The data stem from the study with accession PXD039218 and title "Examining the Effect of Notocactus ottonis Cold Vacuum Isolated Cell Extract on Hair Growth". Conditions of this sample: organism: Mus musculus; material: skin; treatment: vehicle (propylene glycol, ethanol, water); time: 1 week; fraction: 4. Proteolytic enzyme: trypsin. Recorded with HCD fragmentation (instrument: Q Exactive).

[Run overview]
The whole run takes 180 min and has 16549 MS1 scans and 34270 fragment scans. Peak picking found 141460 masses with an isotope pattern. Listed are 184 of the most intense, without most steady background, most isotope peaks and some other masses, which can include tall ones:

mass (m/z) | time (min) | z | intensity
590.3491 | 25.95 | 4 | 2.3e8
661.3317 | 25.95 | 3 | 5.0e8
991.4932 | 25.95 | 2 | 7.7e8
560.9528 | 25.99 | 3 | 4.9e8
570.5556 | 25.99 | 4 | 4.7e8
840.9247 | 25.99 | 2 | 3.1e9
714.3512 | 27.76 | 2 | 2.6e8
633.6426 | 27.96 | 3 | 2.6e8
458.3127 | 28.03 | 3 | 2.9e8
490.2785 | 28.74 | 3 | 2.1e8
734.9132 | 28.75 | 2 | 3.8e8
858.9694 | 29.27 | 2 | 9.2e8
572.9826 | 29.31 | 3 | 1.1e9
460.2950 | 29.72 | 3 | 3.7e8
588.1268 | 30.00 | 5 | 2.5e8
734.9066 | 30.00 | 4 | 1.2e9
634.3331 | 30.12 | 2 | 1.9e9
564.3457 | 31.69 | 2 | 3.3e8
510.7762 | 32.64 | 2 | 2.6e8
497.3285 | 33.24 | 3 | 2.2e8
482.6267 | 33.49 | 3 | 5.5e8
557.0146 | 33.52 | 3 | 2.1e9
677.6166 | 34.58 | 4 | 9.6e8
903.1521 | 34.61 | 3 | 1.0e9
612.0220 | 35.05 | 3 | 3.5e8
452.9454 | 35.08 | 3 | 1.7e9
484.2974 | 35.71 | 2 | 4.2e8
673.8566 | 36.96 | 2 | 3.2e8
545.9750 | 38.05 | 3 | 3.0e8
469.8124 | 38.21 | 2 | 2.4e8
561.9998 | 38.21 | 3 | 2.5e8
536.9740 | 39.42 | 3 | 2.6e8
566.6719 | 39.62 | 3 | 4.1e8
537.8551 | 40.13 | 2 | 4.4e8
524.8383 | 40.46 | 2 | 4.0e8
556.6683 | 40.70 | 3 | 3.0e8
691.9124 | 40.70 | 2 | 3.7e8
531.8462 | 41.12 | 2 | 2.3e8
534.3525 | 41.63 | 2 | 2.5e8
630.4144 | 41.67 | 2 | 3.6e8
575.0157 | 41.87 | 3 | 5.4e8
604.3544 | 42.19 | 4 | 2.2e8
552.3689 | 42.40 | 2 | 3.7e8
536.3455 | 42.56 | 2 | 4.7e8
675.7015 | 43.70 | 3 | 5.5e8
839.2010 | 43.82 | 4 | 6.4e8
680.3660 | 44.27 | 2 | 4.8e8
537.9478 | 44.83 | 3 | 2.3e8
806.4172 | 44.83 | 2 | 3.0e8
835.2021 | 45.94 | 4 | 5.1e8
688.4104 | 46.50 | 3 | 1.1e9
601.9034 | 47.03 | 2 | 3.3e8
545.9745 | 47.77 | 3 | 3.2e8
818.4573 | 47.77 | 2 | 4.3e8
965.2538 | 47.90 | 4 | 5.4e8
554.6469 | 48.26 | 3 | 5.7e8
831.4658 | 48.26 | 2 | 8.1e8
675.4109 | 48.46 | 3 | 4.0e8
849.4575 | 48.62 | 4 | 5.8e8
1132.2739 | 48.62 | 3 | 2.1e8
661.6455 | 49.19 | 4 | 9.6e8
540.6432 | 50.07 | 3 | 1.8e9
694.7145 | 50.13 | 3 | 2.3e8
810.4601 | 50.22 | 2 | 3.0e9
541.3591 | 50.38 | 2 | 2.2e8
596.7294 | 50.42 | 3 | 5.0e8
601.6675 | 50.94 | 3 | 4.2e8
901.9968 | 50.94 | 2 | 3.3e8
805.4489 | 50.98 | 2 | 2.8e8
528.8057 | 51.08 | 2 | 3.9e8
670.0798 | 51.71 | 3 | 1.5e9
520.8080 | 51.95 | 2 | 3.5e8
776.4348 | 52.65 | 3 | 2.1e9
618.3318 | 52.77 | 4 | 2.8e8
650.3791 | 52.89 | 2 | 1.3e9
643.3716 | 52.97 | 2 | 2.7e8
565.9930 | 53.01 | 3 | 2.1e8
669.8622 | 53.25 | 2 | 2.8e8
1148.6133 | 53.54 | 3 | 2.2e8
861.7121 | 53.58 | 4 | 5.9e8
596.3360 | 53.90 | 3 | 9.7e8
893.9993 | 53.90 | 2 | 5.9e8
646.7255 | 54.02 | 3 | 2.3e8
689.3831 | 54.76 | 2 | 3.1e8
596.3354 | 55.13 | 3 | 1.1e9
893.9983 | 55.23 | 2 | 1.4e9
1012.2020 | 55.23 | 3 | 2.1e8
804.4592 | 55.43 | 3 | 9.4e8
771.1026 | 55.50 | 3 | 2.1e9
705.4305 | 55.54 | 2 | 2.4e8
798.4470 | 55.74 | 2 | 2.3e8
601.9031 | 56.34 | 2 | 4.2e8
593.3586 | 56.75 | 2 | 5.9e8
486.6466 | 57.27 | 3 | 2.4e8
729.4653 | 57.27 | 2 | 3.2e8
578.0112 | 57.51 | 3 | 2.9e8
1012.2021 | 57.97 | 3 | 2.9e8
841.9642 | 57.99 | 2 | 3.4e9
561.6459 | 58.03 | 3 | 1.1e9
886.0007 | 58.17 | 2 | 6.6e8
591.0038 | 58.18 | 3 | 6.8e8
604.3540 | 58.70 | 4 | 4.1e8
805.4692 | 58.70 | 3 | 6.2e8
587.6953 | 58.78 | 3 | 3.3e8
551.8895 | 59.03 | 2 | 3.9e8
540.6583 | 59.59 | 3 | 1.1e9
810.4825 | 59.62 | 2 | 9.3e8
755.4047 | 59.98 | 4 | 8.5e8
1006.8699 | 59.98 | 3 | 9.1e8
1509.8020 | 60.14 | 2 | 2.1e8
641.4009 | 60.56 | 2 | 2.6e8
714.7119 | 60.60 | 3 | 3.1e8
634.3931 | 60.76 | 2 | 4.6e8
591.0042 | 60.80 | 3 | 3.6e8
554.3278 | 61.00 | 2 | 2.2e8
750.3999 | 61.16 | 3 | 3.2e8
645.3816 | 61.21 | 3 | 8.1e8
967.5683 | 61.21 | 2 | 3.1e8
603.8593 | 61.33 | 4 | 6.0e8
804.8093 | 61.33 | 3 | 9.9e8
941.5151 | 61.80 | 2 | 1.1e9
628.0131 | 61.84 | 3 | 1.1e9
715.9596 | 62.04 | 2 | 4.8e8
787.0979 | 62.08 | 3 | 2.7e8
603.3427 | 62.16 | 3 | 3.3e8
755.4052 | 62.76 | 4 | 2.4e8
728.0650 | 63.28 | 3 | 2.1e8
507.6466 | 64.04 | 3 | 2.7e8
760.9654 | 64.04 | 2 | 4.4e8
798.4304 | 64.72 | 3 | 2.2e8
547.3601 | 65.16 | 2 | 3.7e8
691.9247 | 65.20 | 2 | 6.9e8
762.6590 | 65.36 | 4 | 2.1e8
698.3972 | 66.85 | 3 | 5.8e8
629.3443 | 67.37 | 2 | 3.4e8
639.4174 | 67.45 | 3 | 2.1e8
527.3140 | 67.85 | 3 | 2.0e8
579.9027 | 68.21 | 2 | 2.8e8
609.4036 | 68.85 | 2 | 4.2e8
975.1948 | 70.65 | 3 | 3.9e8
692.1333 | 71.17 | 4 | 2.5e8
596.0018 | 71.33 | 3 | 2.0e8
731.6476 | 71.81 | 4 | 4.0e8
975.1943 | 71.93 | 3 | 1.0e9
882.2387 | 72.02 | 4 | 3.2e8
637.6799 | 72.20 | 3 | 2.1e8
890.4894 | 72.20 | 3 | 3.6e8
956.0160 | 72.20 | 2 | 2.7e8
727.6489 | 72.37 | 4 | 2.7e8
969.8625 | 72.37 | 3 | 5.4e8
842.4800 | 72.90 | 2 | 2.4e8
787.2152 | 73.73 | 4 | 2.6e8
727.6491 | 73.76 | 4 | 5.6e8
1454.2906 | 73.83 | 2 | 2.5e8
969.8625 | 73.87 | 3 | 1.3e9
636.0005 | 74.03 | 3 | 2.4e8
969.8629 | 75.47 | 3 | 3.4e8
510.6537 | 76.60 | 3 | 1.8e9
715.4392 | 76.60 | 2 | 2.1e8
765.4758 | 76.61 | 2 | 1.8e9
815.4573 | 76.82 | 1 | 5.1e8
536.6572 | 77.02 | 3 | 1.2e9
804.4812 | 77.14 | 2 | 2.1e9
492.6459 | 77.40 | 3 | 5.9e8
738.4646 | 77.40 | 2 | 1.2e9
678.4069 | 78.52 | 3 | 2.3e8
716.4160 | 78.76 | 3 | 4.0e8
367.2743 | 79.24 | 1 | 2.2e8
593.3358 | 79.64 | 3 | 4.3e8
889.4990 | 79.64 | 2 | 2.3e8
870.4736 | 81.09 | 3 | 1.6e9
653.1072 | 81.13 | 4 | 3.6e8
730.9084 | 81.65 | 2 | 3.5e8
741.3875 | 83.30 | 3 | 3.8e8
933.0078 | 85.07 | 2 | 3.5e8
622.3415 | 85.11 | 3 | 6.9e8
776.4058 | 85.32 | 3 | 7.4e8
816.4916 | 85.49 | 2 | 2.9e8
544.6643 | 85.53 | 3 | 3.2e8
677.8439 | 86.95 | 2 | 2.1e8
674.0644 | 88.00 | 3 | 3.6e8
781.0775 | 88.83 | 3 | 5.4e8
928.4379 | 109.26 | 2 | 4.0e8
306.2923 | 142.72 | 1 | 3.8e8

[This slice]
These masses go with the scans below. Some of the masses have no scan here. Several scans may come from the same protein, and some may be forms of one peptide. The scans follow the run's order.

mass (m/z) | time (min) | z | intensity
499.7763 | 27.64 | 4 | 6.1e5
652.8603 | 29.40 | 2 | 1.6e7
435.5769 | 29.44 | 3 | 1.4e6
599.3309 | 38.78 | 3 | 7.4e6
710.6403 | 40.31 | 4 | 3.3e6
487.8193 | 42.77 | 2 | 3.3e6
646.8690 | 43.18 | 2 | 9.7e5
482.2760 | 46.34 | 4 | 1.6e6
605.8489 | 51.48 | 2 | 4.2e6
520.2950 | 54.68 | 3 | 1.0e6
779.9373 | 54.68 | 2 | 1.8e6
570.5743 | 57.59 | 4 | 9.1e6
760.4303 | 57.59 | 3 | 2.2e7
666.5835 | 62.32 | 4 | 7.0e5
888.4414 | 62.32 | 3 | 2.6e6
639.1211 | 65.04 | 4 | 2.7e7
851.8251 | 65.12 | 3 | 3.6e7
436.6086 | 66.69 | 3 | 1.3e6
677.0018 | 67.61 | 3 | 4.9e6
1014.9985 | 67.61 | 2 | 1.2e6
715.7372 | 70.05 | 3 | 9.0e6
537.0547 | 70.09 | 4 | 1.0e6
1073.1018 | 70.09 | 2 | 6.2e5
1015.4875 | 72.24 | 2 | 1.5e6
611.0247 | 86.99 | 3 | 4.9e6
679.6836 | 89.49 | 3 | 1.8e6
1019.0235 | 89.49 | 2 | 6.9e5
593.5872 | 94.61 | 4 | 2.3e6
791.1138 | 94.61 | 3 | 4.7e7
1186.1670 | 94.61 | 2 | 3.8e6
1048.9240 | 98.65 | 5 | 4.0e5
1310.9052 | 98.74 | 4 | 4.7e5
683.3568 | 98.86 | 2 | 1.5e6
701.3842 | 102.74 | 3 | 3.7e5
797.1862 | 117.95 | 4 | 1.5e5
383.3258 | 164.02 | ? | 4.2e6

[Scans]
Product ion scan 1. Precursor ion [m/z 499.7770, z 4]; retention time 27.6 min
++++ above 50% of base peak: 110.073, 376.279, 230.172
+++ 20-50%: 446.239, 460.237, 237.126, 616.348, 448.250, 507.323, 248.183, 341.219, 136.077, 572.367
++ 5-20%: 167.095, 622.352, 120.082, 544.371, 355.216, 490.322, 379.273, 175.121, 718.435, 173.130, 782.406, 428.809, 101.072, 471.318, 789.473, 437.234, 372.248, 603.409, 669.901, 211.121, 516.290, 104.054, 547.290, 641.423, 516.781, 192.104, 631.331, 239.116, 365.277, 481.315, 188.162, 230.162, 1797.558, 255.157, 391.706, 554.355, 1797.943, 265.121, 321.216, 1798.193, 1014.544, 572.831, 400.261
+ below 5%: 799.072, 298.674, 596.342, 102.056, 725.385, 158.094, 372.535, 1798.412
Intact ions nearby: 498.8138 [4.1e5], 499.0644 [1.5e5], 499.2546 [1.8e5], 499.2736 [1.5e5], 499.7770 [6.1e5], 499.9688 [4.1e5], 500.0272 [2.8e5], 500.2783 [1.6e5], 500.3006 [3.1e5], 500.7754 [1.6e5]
Best hit: [+229.1629]-AAHSEGHITAGLDMK[+229.1629] (confidence 99%)
Source protein: T-complex protein 1 subunit beta (Cct2, P80314, Mus musculus)
Peak labels: y1 376.279; y2 507.323; y3 622.352; b2 372.248; b3++ 255.157; b4 596.342; b4++ 298.674; b5 725.385; b6 782.406; b6++ 391.706; b7++ 460.237; b8++ 516.781; b11++ 631.331; b8-H2O 1014.544; a3 481.315; immonium E 102.056; immonium M 104.054; immonium H 110.073; tag ion 230.172
Apparently also in the isolation window: [+229.1629]-LQTHADLNK[+229.1629] [z=3] - b2 471.318; y2 490.322; b3 572.367; y3 603.409; y4 718.435; y5 789.473

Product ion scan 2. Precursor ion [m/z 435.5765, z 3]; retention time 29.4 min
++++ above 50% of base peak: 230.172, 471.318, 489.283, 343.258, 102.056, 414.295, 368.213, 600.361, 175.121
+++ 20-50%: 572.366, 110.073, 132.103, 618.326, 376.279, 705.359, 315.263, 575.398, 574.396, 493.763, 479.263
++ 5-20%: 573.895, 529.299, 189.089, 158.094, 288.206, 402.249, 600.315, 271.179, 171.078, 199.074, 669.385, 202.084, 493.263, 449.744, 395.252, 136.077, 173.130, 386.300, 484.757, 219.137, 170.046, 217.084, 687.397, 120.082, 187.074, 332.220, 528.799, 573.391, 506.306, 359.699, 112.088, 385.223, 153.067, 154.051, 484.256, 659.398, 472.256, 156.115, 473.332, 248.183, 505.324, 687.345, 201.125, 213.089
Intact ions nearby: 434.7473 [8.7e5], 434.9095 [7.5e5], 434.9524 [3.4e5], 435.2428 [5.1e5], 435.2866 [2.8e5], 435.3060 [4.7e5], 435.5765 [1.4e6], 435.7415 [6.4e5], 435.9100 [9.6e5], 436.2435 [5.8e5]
Best hit: [+229.1629]-LAGESESNLR (confidence 99%)
Source protein: Transitional endoplasmic reticulum ATPase (Vcp, Q01853, Mus musculus)
Peak labels: y1 175.121; y2 288.206; y3 402.249; y4 489.283; y5 618.326; y6 705.359; b1 343.258; b2 414.295; b3 471.318; b4 600.361; b5 687.397; y1-NH3 158.094; y2-NH3 271.179; y3-NH3 385.223; y4-NH3 472.256; y5-H2O 600.315; y6-H2O 687.345; b5-H2O 669.385; a1 315.263; a2 386.300; a4 572.366; a5 659.398; internal GE 187.074; internal ES-CO 189.089; internal ES-H2O 199.074; internal SN 202.084; internal ES 217.084; immonium E 102.056; immonium R-NH3 112.088; tag ion 230.172

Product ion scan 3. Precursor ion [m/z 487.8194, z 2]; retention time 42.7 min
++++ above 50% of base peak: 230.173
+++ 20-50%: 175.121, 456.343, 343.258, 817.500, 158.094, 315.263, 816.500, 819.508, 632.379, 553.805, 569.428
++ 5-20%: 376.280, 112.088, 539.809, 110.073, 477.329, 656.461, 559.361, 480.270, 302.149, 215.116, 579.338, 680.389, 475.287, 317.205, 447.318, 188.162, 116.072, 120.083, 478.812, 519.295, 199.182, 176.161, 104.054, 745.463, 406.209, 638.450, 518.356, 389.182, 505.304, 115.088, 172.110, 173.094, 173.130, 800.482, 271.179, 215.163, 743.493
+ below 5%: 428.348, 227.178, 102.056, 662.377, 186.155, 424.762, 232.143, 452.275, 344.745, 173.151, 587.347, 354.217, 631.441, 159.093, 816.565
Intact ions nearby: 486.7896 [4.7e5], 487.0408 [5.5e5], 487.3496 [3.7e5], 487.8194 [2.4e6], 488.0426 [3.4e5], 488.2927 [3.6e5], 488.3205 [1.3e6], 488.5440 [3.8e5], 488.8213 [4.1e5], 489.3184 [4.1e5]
Best hit: [+229.1629]-ILLSSGR (confidence 99%)
Source protein: T-complex protein 1 subunit beta (Cct2, P80314, Mus musculus)
Peak labels: y1 175.121; y2 232.143; y4 406.209; y5 519.295; y6 632.379; b1 343.258; b2 456.343; b3 569.428; b4 656.461; b5 743.493; y1-NH3 158.094; y2-NH3 215.116; y3-NH3 302.149; y4-NH3 389.182; b4-H2O 638.450; a1 315.263; a2 428.348; parent-H2O++ 478.812; immonium R-NH3 112.088; tag ion 230.173

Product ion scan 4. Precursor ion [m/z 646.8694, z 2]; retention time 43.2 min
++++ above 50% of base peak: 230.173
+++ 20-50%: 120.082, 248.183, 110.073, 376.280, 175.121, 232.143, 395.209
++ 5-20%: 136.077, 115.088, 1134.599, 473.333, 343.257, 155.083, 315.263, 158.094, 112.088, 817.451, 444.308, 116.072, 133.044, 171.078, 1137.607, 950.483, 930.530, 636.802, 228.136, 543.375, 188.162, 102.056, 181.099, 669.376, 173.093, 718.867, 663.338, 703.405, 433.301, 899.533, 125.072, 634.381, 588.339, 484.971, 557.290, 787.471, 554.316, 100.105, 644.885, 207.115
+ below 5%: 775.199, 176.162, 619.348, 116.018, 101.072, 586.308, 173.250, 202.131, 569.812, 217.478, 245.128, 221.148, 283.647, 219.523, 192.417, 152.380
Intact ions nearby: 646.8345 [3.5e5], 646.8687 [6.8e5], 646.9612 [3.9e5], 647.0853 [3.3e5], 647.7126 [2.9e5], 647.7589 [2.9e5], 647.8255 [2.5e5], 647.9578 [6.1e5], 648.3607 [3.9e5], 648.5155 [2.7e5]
Best hit: [+229.1629]-ITVC[+57.0215]NITSR (confidence 99%)
Source protein: Eosinophil cationic-type ribonuclease 3 (Ear3, O35290, Mus musculus) (or a close relative)
Peak labels: y1 175.121; y8 950.483; b1 343.257; b2 444.308; b3 543.375; b4 703.405; b5 817.451; b6 930.530; y1-NH3 158.094; y2-NH3 245.128; a1 315.263; immonium R-NH3 112.088; immonium C(cam) 133.044; tag ion 230.173

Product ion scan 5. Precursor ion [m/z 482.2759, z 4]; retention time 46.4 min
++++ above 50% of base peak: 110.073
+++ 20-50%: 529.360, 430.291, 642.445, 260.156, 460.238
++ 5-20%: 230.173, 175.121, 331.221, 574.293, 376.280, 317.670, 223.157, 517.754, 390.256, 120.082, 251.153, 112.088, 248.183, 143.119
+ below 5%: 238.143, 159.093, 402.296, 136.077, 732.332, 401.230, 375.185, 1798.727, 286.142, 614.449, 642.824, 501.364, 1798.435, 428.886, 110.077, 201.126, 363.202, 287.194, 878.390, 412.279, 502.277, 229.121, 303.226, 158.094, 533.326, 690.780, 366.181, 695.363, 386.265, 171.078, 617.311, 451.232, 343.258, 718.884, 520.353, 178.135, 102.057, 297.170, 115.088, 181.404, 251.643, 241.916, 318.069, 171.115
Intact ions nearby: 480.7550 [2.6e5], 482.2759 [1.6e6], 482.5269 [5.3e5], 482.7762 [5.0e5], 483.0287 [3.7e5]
Best hit: [+229.1629]-TVVLHIDGLDDTSRR (confidence 99%)
Source protein: Armadillo repeat-containing protein 1 (Armc1, Q9D7A8, Mus musculus)
Peak labels: y1 175.121; y4++ 260.156; y5++ 317.670; y6++ 375.185; y8++ 460.238; y9++ 517.754; y10++ 574.293; y11++ 642.824; y11+++ 428.886; b1 331.221; b2 430.291; b3 529.360; b4 642.445; b5++ 390.256; y1-NH3 158.094; y3-NH3 401.230; y4-NH3 502.277; y4-H2O++ 251.153; y4-NH3++ 251.643; y5-NH3 617.311; y6-NH3 732.332; y6-H2O++ 366.181; y8-H2O++ 451.232; b2-H2O 412.279; a1 303.226; a2 402.296; a3 501.364; a4 614.449; internal GL-CO 143.119; internal GL 171.115; internal ID-CO 201.126; internal ID 229.121; internal IDG 286.142; immonium H 110.073; immonium R-NH3 112.088; tag ion 230.173

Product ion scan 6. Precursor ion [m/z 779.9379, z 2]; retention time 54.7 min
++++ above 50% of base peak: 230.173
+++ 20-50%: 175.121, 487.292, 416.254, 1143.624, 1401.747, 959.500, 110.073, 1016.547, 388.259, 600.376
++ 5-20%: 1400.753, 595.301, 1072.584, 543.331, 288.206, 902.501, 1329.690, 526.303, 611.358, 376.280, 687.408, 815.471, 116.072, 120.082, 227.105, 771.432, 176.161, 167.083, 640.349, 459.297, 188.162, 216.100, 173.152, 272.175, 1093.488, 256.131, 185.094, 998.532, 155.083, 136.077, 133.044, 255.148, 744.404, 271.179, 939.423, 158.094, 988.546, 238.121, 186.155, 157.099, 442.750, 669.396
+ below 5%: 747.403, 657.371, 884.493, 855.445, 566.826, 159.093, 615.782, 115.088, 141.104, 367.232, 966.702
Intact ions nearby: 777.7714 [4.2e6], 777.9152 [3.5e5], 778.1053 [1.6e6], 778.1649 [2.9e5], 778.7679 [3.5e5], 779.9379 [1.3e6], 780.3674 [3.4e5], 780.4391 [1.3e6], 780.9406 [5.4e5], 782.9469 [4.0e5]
Best hit: [+229.1629]-WALSQSNPSALR (confidence 99%)
Source protein: Transitional endoplasmic reticulum ATPase (Vcp, Q01853, Mus musculus)
Peak labels: y1 175.121; y2 288.206; y5 543.331; y6 657.371; y7 744.404; y9 959.500; y10 1072.584; y11 1143.624; b1 416.254; b2 487.292; b3 600.376; b4 687.408; b5 815.471; b6 902.501; b7 1016.547; y1-NH3 158.094; y2-NH3 271.179; y5-NH3 526.303; y6-NH3 640.349; y8-NH3 855.445; b4-H2O 669.396; b6-H2O 884.493; b7-H2O 998.532; a1 388.259; a2 459.297; a7 988.546; parent-NH3++ 771.432; internal PS-CO 157.099; internal PS-H2O 167.083; internal PS 185.094; internal SQ 216.100; internal PSA-H2O 238.121; internal PSA 256.131; immonium W 159.093; tag ion 230.173

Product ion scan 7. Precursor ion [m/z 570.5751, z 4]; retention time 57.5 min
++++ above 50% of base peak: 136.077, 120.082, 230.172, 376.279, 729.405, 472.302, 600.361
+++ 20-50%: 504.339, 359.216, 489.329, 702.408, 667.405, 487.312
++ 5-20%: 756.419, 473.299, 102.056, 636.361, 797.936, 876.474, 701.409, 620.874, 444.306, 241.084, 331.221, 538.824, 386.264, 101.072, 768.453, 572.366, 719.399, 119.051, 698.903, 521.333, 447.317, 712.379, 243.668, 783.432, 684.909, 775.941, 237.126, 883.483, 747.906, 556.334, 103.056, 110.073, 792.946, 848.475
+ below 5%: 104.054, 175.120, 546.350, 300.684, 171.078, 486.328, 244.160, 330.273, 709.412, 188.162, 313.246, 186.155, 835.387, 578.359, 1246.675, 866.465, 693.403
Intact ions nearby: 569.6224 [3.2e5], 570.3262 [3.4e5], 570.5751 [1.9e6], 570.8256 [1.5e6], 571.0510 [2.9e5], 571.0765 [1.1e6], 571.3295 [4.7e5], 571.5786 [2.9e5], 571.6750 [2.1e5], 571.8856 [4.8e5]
Best hit: [+229.1629]-ELQEFYK[+229.1629]DTYQK[+229.1629] (confidence 99%)
Source protein: CD9 antigen (Cd9, P40240, Mus musculus)
Peak labels: y1 376.279; y2 504.339; y3 667.405; y4 768.453; y5 883.483; y6++ 620.874; y7++ 702.408; y8++ 775.941; b1 359.216; b2 472.302; b3 600.361; b4 729.405; b5 876.474; b7++ 698.903; b8++ 756.419; y2-H2O 486.328; y2-NH3 487.312; y2-NH3++ 244.160; y7-H2O++ 693.403; b4-NH3 712.379; b8-NH3++ 747.906; b9-H2O++ 797.936; a1 331.221; a2 444.306; a3 572.366; a4 701.409; a5 848.475; internal K[+229.1629]D 473.299; internal YK[+229.1629] 521.333; internal YK[+229.1629]D 636.361; internal FYK[+229.1629]D 783.432; immonium Q 101.072; immonium E 102.056; immonium F 120.082; immonium Y 136.077; tag ion 230.172

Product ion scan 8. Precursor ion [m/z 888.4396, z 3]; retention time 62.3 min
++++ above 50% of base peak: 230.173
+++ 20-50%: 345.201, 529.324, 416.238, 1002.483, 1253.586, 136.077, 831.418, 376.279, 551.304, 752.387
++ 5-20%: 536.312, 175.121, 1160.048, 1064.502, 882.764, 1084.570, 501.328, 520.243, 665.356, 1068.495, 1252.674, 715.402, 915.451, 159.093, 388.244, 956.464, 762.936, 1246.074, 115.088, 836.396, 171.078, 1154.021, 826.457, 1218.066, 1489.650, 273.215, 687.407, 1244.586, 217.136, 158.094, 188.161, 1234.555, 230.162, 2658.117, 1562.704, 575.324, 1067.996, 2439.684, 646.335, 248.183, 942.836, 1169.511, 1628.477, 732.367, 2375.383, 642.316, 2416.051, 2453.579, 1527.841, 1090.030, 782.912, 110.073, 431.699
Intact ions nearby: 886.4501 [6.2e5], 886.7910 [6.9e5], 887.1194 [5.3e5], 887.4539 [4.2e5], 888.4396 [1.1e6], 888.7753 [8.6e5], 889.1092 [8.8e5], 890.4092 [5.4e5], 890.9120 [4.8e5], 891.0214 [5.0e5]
Best hit: [+229.1629]-DAIWTERPFNSDSYSEC[+57.0215]K[+229.1629] (confidence 99%)
Source protein: ABI family member 3 binding protein (Abi3bp, A0A338P6S8, Mus musculus)
Peak labels: y1 376.279; y2 536.312; y3 665.356; y4 752.387; y5 915.451; y6 1002.483; y11 1562.704; y15++ 1067.996; y17++ 1160.048; b1 345.201; b2 416.238; b3 529.324; b4 715.402; b7++ 551.304; b12++ 831.418; b14++ 956.464; b16++ 1064.502; b7-NH3 1084.570; a2 388.244; a3 501.328; a4 687.407; parent-NH3+++ 882.764; immonium Y 136.077; immonium W 159.093; tag ion 230.173; y15++ isotope 1068.495

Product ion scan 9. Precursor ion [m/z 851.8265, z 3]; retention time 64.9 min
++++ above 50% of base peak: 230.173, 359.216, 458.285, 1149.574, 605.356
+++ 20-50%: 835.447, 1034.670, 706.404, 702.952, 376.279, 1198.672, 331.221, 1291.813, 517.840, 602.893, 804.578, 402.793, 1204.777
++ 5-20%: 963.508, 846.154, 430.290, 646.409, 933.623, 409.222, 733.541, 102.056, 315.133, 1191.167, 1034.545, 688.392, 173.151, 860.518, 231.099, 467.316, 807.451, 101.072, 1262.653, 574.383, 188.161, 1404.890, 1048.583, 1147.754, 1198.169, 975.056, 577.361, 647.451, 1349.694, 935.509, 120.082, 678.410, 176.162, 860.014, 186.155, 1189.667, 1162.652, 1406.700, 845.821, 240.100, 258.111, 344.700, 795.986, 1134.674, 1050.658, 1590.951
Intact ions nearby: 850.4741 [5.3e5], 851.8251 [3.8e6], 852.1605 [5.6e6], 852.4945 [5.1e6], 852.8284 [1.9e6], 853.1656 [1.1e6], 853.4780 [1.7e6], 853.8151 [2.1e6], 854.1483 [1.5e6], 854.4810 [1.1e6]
Best hit: [+229.1629]-EVFTEQADLSGITEAK[+229.1629]K[+229.1629] (confidence 99%)
Source protein: Serine (or cysteine) peptidase inhibitor, clade A, member 3K (Serpina3k, A0A0R4J0I1, Mus musculus)
Peak labels: y1 376.279; y2 733.541; y3 804.578; y3++ 402.793; y4 933.623; y4++ 467.316; y5 1034.670; y5++ 517.840; y6 1147.754; y6++ 574.383; y7 1204.777; y7++ 602.893; y8 1291.813; y8++ 646.409; y9 1404.890; y9++ 702.952; y11 1590.951; y11++ 795.986; y12++ 860.014; y14++ 975.056; b1 359.216; b2 458.285; b3 605.356; b4 706.404; b5 835.447; b6 963.508; b7 1034.545; b8 1149.574; b9 1262.653; b10 1349.694; b4-H2O 688.392; a1 331.221; a2 430.290; a3 577.361; a4 678.410; a5 807.451; a6 935.509; parent-H2O+++ 845.821; parent-NH3+++ 846.154; internal TE 231.099; internal EQ-H2O 240.100; internal EQ 258.111; internal QAD 315.133; immonium Q 101.072; immonium E 102.056; immonium F 120.082; tag ion 230.173; y12++ isotope 860.518

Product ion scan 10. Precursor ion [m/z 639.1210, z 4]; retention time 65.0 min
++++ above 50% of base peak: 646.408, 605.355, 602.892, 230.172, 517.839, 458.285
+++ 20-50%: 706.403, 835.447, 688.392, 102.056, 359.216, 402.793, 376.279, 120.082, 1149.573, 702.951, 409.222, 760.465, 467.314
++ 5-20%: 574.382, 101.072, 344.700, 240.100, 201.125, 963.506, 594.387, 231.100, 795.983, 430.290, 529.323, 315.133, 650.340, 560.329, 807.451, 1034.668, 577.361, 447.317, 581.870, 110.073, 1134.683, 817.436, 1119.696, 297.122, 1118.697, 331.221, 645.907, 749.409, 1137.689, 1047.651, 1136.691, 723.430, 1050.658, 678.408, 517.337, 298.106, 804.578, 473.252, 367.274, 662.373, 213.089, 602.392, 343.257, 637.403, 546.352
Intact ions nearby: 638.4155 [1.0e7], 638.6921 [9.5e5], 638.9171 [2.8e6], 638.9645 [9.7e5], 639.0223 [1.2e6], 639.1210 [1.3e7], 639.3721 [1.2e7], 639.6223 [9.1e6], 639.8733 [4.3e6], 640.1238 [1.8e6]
Same neutral mass as scan 9, at another charge and at about the same time. Shared peaks include scan 9's y4++, y5, y5++, y6++, y7++, y8++, y9++ and y11++.
Best hit: [+229.1629]-EVFTEQADLSGITEAK[+229.1629]K[+229.1629] (confidence 99%)
Source protein: Serine (or cysteine) peptidase inhibitor, clade A, member 3K (Serpina3k, A0A0R4J0I1, Mus musculus)
Peak labels: y1 376.279; y2++ 367.274; y3 804.578; y3++ 402.793; y4++ 467.314; y5 1034.668; y5++ 517.839; y6++ 574.382; y7++ 602.892; y8++ 646.408; y9++ 702.951; y10++ 760.465; y11++ 795.983; b1 359.216; b2 458.285; b3 605.355; b4 706.403; b5 835.447; b6 963.506; b8 1149.573; y8-H2O++ 637.403; b4-H2O 688.392; b5-H2O 817.436; a1 331.221; a2 430.290; a3 577.361; a4 678.408; a5 807.451; internal LS 201.125; internal TE-H2O 213.089; internal TE 231.100; internal QAD 315.133; immonium Q 101.072; immonium E 102.056; immonium F 120.082; tag ion 230.172

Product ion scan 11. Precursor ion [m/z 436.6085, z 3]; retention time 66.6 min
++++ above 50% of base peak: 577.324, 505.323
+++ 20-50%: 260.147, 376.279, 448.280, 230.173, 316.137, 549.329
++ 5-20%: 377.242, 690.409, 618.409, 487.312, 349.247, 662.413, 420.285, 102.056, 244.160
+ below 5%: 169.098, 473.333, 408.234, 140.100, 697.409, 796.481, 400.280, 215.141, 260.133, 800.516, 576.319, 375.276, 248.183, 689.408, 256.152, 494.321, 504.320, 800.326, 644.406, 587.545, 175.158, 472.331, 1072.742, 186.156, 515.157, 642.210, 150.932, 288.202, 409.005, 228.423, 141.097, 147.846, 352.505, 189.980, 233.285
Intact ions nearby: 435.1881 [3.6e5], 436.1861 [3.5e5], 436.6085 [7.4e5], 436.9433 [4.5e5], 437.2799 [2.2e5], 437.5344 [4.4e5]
Best hit: [+229.1629]-FAEIIEK[+229.1629] (confidence 99%)
Source protein: Cytosol aminopeptidase (Lap3, Q9CPY7, Mus musculus)
Peak labels: y1 376.279; y2 505.323; y3 618.409; b1 377.242; b2 448.280; b3 577.324; b4 690.409; y2-H2O 487.312; y2-H2O++ 244.160; a1 349.247; a2 420.285; a3 549.329; a4 662.413; immonium E 102.056; tag ion 230.173

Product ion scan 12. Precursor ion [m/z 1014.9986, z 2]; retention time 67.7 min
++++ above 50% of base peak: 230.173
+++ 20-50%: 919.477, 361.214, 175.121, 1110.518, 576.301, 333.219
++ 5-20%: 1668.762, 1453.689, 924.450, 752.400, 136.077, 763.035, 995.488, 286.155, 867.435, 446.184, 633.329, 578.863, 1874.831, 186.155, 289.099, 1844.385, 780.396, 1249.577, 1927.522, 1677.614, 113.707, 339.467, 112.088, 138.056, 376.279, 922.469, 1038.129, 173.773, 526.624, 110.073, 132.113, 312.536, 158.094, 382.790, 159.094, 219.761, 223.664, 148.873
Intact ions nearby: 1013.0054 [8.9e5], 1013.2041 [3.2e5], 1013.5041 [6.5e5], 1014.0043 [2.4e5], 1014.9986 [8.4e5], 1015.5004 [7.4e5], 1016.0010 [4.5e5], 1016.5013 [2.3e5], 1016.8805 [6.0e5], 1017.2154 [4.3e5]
Best hit: [+229.1629]-MTNGFSGADLTEIC[+57.0215]QR (confidence 99%)
Source protein: Transitional endoplasmic reticulum ATPase (Vcp, Q01853, Mus musculus)
Peak labels: y1 175.121; y7 919.477; y11 1249.577; y15 1668.762; b1 361.214; b3 576.301; b4 633.329; b5 780.396; b6 867.435; b7 924.450; b8 995.488; b9 1110.518; b12 1453.689; y1-NH3 158.094; y2-NH3 286.155; y3-NH3 446.184; a1 333.219; a5 752.400; internal C[+57.0215]Q 289.099; immonium R-NH3 112.088; tag ion 230.173

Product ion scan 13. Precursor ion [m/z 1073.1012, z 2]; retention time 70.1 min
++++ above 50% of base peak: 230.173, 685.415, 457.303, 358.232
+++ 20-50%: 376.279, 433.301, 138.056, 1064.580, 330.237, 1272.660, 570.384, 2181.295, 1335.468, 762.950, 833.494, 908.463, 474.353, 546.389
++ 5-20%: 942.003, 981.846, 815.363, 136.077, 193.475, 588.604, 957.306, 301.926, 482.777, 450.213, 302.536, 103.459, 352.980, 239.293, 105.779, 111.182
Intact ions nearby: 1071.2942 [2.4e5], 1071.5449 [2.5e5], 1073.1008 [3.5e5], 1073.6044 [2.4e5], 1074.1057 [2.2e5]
Best hit: [+229.1629]-QVIDC[+57.0215]QLADVNNLGK[+229.1629] (confidence 99%)
Source protein: Cytosol aminopeptidase (Lap3, Q9CPY7, Mus musculus)
Peak labels: y1 376.279; y2 433.301; y3 546.389; b1 358.232; b2 457.303; b3 570.384; b4 685.415; b9 1272.660; a1 330.237; parent-NH3++ 1064.580; tag ion 230.173

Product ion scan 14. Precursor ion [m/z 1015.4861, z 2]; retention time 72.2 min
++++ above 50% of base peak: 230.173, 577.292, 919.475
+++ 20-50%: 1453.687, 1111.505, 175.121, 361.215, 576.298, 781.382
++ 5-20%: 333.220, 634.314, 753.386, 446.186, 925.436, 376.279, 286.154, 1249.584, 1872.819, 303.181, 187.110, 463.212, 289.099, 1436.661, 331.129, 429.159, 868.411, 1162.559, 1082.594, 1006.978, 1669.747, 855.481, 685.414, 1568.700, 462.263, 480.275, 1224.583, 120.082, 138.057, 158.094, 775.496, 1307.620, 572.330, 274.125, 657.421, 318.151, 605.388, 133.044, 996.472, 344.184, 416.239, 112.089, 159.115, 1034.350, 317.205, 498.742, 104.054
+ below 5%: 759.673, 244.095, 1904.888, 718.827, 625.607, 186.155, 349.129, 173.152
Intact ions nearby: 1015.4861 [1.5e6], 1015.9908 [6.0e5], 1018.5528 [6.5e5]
Compared with scan 12, the neutral mass is about 0.97 Da heavier. The peaks in common include scan 12's b1, y1, y7 and y11. Shifted by that mass: scan 12's b4 to 634.314, b5 to 781.382, b6 to 868.411, b7 to 925.436, b8 to 996.472.
Best hit: [+229.1629]-MTN[+0.9840]GFSGADLTEIC[+57.0215]QR (confidence 99%)
Source protein: Transitional endoplasmic reticulum ATPase (Vcp, Q01853, Mus musculus)
Peak labels: y1 175.121; y2 303.181; y3 463.212; y4 576.298; y7 919.475; y10 1162.559; y11 1249.584; y13 1453.687; y14 1568.700; y15 1669.747; b1 361.215; b2 462.263; b3 577.292; b4 634.314; b5 781.382; b6 868.411; b7 925.436; b8 996.472; b9 1111.505; b10 1224.583; y1-NH3 158.094; y2-NH3 286.154; y3-NH3 446.186; y13-NH3++ 718.827; b11-H2O 1307.620; b12-H2O 1436.661; a1 333.220; a5 753.386; parent-NH3++ 1006.978; internal GAD 244.095; internal IC[+57.0215] 274.125; internal C[+57.0215]Q 289.099; internal SGAD 331.129; internal LTE 344.184; immonium M 104.054; immonium R-NH3 112.089; immonium F 120.082; immonium C(cam) 133.044; tag ion 230.173

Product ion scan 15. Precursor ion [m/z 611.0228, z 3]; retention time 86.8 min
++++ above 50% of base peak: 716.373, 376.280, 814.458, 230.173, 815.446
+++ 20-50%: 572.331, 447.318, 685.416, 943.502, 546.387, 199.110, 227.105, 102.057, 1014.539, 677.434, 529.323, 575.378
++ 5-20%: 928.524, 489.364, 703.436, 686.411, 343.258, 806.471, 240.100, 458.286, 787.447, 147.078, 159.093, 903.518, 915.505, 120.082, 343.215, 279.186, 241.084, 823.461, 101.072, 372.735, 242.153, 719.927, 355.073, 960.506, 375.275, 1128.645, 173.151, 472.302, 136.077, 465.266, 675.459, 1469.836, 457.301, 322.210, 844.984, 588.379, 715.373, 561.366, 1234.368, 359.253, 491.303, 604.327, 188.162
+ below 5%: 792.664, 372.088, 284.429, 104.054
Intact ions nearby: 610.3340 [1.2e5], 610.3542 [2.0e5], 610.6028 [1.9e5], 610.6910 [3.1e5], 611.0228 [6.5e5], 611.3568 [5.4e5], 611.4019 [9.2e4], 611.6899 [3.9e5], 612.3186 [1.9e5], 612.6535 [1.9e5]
Best hit: [+229.1629]-LEEDVLPEMGIK[+229.1629] (confidence 99%)
Source protein: Serine (or cysteine) peptidase inhibitor, clade A, member 3K (Serpina3k, A0A0R4J0I1, Mus musculus)
Peak labels: y1 376.280; y2 489.364; y3 546.387; y4 677.434; y5 806.471; y6 903.518; b1 343.258; b2 472.302; b4 716.373; b5 815.446; b6 928.524; y1-NH3 359.253; a5 787.447; immonium E 102.057; immonium M 104.054; tag ion 230.173
Apparently also in the isolation window: [+229.1629]-LNDLEEALQQAK[+229.1629] [z=3] - y2 447.318; b2 457.301; b3 572.331; y3 575.378; b4 685.416; y4 703.436; b5 814.458; b6 943.502; b7 1014.539

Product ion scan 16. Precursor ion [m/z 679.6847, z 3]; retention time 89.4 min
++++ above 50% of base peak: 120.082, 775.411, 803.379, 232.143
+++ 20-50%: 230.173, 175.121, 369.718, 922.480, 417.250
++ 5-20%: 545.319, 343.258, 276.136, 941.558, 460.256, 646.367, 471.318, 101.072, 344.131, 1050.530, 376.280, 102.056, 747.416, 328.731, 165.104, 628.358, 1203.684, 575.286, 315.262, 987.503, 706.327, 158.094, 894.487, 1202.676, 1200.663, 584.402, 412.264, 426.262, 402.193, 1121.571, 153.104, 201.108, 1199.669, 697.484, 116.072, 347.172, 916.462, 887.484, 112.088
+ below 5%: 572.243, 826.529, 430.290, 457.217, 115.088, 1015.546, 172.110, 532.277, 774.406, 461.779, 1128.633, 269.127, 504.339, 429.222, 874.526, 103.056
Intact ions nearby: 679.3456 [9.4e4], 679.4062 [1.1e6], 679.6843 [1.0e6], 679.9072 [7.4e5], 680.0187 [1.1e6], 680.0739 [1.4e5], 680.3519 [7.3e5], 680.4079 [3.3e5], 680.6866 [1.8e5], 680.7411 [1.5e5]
Best hit: [+229.1629]-ISDTEFQALPMDLDGR (confidence 99%)
Source protein: Integrin alpha-7 (Itga7, Q61738, Mus musculus)
Peak labels: y1 175.121; y2 232.143; y3 347.172; y4 460.256; y5 575.286; y6 706.327; y7 803.379; y7++ 402.193; y8 916.462; y9 987.503; b1 343.258; b2 430.290; b3 545.319; b4 646.367; b5 775.411; b6 922.480; b8 1121.571; y1-NH3 158.094; b4-H2O 628.358; a1 315.262; a5 747.416; a6 894.487; internal FQ 276.136; internal PMD 344.131; internal LPMD 457.217; internal PMDLD 572.243; immonium Q 101.072; immonium E 102.056; immonium R-NH3 112.088; immonium F 120.082; tag ion 230.173
Apparently also in the isolation window: [+229.1629]-LQLLEDLER [z=2] - y3 417.250; b2 471.318; y4 532.277; b3 584.402; b4 697.484; y6 774.406; b5 826.529; b6 941.558; y8 1015.546

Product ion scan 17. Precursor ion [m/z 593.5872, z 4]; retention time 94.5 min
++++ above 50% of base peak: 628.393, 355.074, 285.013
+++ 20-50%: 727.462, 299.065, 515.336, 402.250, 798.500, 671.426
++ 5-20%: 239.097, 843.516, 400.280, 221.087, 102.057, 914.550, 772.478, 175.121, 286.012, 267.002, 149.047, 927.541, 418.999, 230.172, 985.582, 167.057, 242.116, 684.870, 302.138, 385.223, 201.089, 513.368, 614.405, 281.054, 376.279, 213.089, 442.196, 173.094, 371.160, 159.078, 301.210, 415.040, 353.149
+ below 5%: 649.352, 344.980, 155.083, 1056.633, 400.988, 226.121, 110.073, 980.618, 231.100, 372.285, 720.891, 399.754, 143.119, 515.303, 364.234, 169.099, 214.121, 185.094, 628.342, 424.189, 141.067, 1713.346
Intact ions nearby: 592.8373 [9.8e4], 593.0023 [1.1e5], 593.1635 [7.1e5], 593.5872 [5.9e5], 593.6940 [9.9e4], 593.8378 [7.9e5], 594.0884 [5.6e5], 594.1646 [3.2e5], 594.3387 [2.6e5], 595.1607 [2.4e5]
Best hit: [+229.1629]-AVLDVAETGTEAAAATGVIGGIR (confidence 99%)
Source protein: Serine (or cysteine) peptidase inhibitor, clade A, member 3K (Serpina3k, A0A0R4J0I1, Mus musculus)
Peak labels: y1 175.121; y4 402.250; y5 515.336; y6 614.405; y7 671.426; y8 772.478; y9 843.516; y10 914.550; y11 985.582; y12 1056.633; b1 301.210; b2 400.280; b3 513.368; b4 628.393; b5 727.462; b6 798.500; b7 927.541; y4-NH3 385.223; a2 372.285; internal TG-H2O 141.067; internal AT-H2O 155.083; internal TG 159.078; internal AT 173.094; internal AE 201.089; internal ET-H2O 213.089; internal AAA 214.121; internal ET 231.100; internal AET 302.138; immonium E 102.057; tag ion 230.172

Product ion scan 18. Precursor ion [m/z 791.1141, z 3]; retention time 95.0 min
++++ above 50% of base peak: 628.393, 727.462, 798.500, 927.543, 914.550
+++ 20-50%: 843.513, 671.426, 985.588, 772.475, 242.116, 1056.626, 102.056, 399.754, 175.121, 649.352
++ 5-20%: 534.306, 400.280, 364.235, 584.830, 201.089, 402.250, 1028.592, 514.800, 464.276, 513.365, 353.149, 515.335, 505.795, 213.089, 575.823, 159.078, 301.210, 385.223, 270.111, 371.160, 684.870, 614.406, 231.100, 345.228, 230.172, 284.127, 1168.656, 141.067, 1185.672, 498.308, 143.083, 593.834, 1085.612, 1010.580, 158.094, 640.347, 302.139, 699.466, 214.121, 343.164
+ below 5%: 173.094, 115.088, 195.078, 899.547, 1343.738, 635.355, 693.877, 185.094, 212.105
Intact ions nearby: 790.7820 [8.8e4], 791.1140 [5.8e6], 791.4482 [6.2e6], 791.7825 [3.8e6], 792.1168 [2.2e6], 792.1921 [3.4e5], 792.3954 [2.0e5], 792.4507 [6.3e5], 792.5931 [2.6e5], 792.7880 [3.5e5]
Same neutral mass as scan 17, in a different charge state. The peaks in common include that scan's y5, y6, y7, y8, y9, y10, y11 and y12.
Best hit: [+229.1629]-AVLDVAETGTEAAAATGVIGGIR (confidence 99%)
Source protein: Serine (or cysteine) peptidase inhibitor, clade A, member 3K (Serpina3k, A0A0R4J0I1, Mus musculus)
Peak labels: y1 175.121; y3 345.228; y4 402.250; y5 515.335; y6 614.406; y7 671.426; y8 772.475; y9 843.513; y10 914.550; y11 985.588; y12 1056.626; y13 1185.672; y15 1343.738; b1 301.210; b2 400.280; b3 513.365; b4 628.393; b5 727.462; b6 798.500; b7 927.543; b8 1028.592; b9 1085.612; y1-NH3 158.094; y4-NH3 385.223; y5-NH3 498.308; y13-NH3++ 584.830; y14-NH3++ 635.355; b8-H2O 1010.580; b10-H2O 1168.656; a5 699.466; a7 899.547; internal AA-CO 115.088; internal TG-H2O 141.067; internal AA 143.083; internal TG 159.078; internal AT 173.094; internal AE 201.089; internal ET-H2O 213.089; internal AAA 214.121; internal ET 231.100; internal AET-H2O 284.127; internal AET 302.139; internal EAAA 343.164; immonium E 102.056; tag ion 230.172

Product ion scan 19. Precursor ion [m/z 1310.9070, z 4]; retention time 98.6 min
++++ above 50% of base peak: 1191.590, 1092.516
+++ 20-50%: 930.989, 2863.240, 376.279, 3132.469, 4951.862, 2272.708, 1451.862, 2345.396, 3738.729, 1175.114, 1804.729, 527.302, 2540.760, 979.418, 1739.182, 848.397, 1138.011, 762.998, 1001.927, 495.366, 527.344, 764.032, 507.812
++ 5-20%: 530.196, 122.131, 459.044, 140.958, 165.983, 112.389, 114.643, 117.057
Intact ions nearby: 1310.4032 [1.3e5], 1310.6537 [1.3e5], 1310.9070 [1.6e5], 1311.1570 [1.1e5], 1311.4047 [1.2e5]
Best hit: [+229.1629]-SESGEEMLVPFQDAPVEVEENTELPDYLPEDESPTK[+229.1629]EQDK[+229.1629] with an M+3 precursor (confidence 55%)
Source protein: Armadillo repeat-containing protein 1 (Armc1, Q9D7A8, Mus musculus), if the peptide is right
Peak labels: y1 376.279; y12++ 930.989; y16++ 1175.114; b6 848.397; b7 979.418; b8 1092.516; b9 1191.590

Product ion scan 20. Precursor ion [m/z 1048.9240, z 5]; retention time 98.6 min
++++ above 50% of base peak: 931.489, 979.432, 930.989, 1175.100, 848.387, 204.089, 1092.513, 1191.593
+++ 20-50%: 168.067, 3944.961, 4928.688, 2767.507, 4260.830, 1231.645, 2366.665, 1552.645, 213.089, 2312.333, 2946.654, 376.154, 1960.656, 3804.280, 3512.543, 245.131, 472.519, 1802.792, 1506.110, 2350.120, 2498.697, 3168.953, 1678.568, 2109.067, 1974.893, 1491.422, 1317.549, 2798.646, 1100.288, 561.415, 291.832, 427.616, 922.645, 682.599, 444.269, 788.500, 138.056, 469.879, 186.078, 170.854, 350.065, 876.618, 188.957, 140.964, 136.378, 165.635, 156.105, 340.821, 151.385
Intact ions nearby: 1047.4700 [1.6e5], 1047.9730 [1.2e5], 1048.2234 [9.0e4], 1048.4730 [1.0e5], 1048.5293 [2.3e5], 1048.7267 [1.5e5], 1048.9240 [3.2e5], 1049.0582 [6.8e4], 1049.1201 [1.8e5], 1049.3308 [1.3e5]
Best hit: [+229.1629]-SESGEEMLVPFQDAPVEVEENTELPDYLPEDESPTK[+229.1629]EQDK[+229.1629] with an M+3 precursor (confidence 50%); else [+229.1629]-SESGEEMLVPFQDAPVEVEEN[+0.9840]TELPDYLPEDESPTK[+229.1629]EQDK[+229.1629] with an M+2 precursor (confidence 5%)
Source protein: Armadillo repeat-containing protein 1 (Armc1, Q9D7A8, Mus musculus), if the peptide is right
Peak labels (best match): y12++ 930.989; y16++ 1175.100; y17++ 1231.645; b6 848.387; b7 979.432; b8 1092.513; b9 1191.593; internal PDY 376.154; y12++ isotope 931.489

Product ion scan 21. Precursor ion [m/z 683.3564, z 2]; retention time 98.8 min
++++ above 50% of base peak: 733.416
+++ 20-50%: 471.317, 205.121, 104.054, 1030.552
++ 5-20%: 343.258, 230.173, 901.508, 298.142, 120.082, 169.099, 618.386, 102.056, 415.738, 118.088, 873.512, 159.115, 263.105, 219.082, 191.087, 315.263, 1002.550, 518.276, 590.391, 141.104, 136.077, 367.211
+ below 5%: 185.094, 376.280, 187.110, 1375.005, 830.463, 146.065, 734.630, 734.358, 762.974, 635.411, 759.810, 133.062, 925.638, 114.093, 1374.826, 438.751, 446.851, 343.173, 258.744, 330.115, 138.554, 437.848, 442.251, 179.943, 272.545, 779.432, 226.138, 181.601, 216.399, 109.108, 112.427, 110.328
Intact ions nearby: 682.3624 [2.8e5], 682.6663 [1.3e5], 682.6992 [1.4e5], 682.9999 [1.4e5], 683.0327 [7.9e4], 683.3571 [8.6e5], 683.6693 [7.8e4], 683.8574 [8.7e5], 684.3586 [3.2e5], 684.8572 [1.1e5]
Best hit: [+229.1629]-IQFDPAEMSV (confidence 99%)
Source protein: Antiviral innate immune response receptor RIG-I (Rigi, Q6Q899, Mus musculus)
Peak labels: y1 118.088; y2 205.121; b1 343.258; b2 471.317; b3 618.386; b4 733.416; b5 830.463; b6 901.508; b7 1030.552; y2-H2O 187.110; a1 315.263; a3 590.391; a6 873.512; a7 1002.550; internal PA-CO 141.104; internal PA 169.099; internal MS-CO 191.087; internal MS 219.082; internal FD 263.105; internal PAE 298.142; immonium E 102.056; immonium M 104.054; immonium F 120.082; tag ion 230.173

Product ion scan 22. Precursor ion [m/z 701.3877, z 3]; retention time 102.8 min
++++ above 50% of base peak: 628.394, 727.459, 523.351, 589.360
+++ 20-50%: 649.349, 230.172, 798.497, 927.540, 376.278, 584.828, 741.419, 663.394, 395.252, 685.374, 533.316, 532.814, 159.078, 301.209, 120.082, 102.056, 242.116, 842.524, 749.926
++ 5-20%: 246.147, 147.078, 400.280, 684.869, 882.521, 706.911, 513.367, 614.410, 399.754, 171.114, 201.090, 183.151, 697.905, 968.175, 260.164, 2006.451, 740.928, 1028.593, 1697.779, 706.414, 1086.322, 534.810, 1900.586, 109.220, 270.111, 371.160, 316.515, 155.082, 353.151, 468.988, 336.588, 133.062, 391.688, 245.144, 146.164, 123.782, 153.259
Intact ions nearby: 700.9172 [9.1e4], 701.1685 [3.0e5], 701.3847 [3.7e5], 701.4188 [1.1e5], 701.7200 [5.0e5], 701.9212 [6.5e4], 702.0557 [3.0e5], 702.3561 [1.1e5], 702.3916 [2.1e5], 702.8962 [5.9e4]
Against scan 17, the neutral mass is about 269.18 Da lighter. Shared peaks include that scan's b1, b2, b3, b4, b5, b6 and b7.
Best hit: [+229.1629]-AVLDVAETGTEAAAATGVIGG (confidence 99%)
Source protein: Serine (or cysteine) peptidase inhibitor, clade A, member 3K (Serpina3k, A0A0R4J0I1, Mus musculus)
Peak labels: y2 133.062; y3 246.147; b1 301.209; b2 400.280; b3 513.367; b4 628.394; b5 727.459; b6 798.497; b7 927.540; b8 1028.593; immonium E 102.056; tag ion 230.172

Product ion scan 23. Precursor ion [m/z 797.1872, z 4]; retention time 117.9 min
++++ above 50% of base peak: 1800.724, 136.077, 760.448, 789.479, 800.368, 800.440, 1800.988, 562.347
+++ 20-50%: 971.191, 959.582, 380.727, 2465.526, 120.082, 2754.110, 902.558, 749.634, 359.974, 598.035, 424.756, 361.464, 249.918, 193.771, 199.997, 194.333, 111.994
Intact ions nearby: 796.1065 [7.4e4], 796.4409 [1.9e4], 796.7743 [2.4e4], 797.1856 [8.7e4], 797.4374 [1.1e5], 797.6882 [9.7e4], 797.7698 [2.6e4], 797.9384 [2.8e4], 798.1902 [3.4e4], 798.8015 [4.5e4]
Best hit: [+229.1629]-LEGFLLGYGSNVSPNQYFPLPTEGK[+229.1629] (confidence 60%)
Source protein: ABI family member 3 binding protein (Abi3bp, A0A338P6S8, Mus musculus), if the peptide is right
Peak labels: y3 562.347; y5 760.448; y5++ 380.727; b5 789.479; b6 902.558; b7 959.582; immonium F 120.082; immonium Y 136.077

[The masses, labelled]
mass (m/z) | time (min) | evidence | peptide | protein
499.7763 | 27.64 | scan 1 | [+229.1629]-AAHSEGHITAGLDMK[+229.1629] | Cct2
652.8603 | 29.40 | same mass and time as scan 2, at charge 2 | [+229.1629]-LAGESESNLR | Vcp
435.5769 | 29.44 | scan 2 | [+229.1629]-LAGESESNLR | Vcp
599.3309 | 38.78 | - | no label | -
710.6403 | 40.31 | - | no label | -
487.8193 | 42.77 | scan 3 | [+229.1629]-ILLSSGR | Cct2
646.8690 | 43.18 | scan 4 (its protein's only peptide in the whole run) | [+229.1629]-ITVC[+57.0215]NITSR | Ear3 (or a close relative) (rests on one peptide)
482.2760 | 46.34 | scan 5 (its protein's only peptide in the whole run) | [+229.1629]-TVVLHIDGLDDTSRR | Armc1 (rests on one peptide)
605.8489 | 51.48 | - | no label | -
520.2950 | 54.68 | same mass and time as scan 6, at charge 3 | [+229.1629]-WALSQSNPSALR | Vcp
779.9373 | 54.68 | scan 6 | [+229.1629]-WALSQSNPSALR | Vcp
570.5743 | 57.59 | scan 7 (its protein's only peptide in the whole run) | [+229.1629]-ELQEFYK[+229.1629]DTYQK[+229.1629] | Cd9 (rests on one peptide)
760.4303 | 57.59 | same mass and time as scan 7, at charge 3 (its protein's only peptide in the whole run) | [+229.1629]-ELQEFYK[+229.1629]DTYQK[+229.1629] | Cd9 (rests on one peptide)
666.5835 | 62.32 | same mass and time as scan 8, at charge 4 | [+229.1629]-DAIWTERPFNSDSYSEC[+57.0215]K[+229.1629] | Abi3bp
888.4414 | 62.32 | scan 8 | [+229.1629]-DAIWTERPFNSDSYSEC[+57.0215]K[+229.1629] | Abi3bp
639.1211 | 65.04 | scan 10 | [+229.1629]-EVFTEQADLSGITEAK[+229.1629]K[+229.1629] | Serpina3k
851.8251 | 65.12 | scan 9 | [+229.1629]-EVFTEQADLSGITEAK[+229.1629]K[+229.1629] | Serpina3k
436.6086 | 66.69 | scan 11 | [+229.1629]-FAEIIEK[+229.1629] | Lap3
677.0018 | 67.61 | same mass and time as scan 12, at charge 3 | [+229.1629]-MTNGFSGADLTEIC[+57.0215]QR | Vcp
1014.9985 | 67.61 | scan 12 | [+229.1629]-MTNGFSGADLTEIC[+57.0215]QR | Vcp
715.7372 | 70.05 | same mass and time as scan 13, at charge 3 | [+229.1629]-QVIDC[+57.0215]QLADVNNLGK[+229.1629] | Lap3
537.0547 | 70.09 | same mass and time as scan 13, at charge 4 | [+229.1629]-QVIDC[+57.0215]QLADVNNLGK[+229.1629] | Lap3
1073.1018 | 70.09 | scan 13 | [+229.1629]-QVIDC[+57.0215]QLADVNNLGK[+229.1629] | Lap3
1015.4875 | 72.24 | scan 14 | [+229.1629]-MTN[+0.9840]GFSGADLTEIC[+57.0215]QR | Vcp
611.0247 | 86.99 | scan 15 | [+229.1629]-LEEDVLPEMGIK[+229.1629] | Serpina3k
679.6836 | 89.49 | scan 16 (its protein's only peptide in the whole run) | [+229.1629]-ISDTEFQALPMDLDGR | Itga7 (rests on one peptide)
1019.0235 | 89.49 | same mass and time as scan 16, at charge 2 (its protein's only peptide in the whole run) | [+229.1629]-ISDTEFQALPMDLDGR | Itga7 (rests on one peptide)
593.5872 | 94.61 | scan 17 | [+229.1629]-AVLDVAETGTEAAAATGVIGGIR | Serpina3k
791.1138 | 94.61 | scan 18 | [+229.1629]-AVLDVAETGTEAAAATGVIGGIR | Serpina3k
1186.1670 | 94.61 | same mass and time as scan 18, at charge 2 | [+229.1629]-AVLDVAETGTEAAAATGVIGGIR | Serpina3k
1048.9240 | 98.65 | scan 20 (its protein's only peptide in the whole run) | [+229.1629]-SESGEEMLVPFQDAPVEVEENTELPDYLPEDESPTK[+229.1629]EQDK[+229.1629] with an M+3 precursor (uncertain) | Armc1, if the peptide is right (rests on one peptide)
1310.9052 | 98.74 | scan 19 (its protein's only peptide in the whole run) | [+229.1629]-SESGEEMLVPFQDAPVEVEENTELPDYLPEDESPTK[+229.1629]EQDK[+229.1629] with an M+3 precursor (uncertain) | Armc1, if the peptide is right (rests on one peptide)
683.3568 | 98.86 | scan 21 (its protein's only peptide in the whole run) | [+229.1629]-IQFDPAEMSV | Rigi (rests on one peptide)
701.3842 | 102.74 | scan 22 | [+229.1629]-AVLDVAETGTEAAAATGVIGG | Serpina3k
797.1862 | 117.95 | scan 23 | [+229.1629]-LEGFLLGYGSNVSPNQYFPLPTEGK[+229.1629] (uncertain) | Abi3bp, if the peptide is right
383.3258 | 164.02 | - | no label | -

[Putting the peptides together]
- Scans 1 and 3: 2 peptides of T-complex protein 1 subunit beta (Cct2, P80314, Mus musculus). These scans cover residues 51-57 and 467-481 of its 535 residues.
- Scans 2, 6, 12 and 14: 3 peptides of Transitional endoplasmic reticulum ATPase (Vcp, Q01853, Mus musculus). These scans cover residues 278-287, 454-465 and 678-693 of its 806 residues.
- Scans 9, 10, 15, 17, 18 and 22: 4 peptides of Serine (or cysteine) peptidase inhibitor, clade A, member 3K (Serpina3k, A0A0R4J0I1, Mus musculus). These scans cover residues 323-351 and 361-383 of its 418 residues.
- Scans 11 and 13: 2 peptides of Cytosol aminopeptidase (Lap3, Q9CPY7, Mus musculus). These scans cover residues 215-221 and 441-455 of its 519 residues.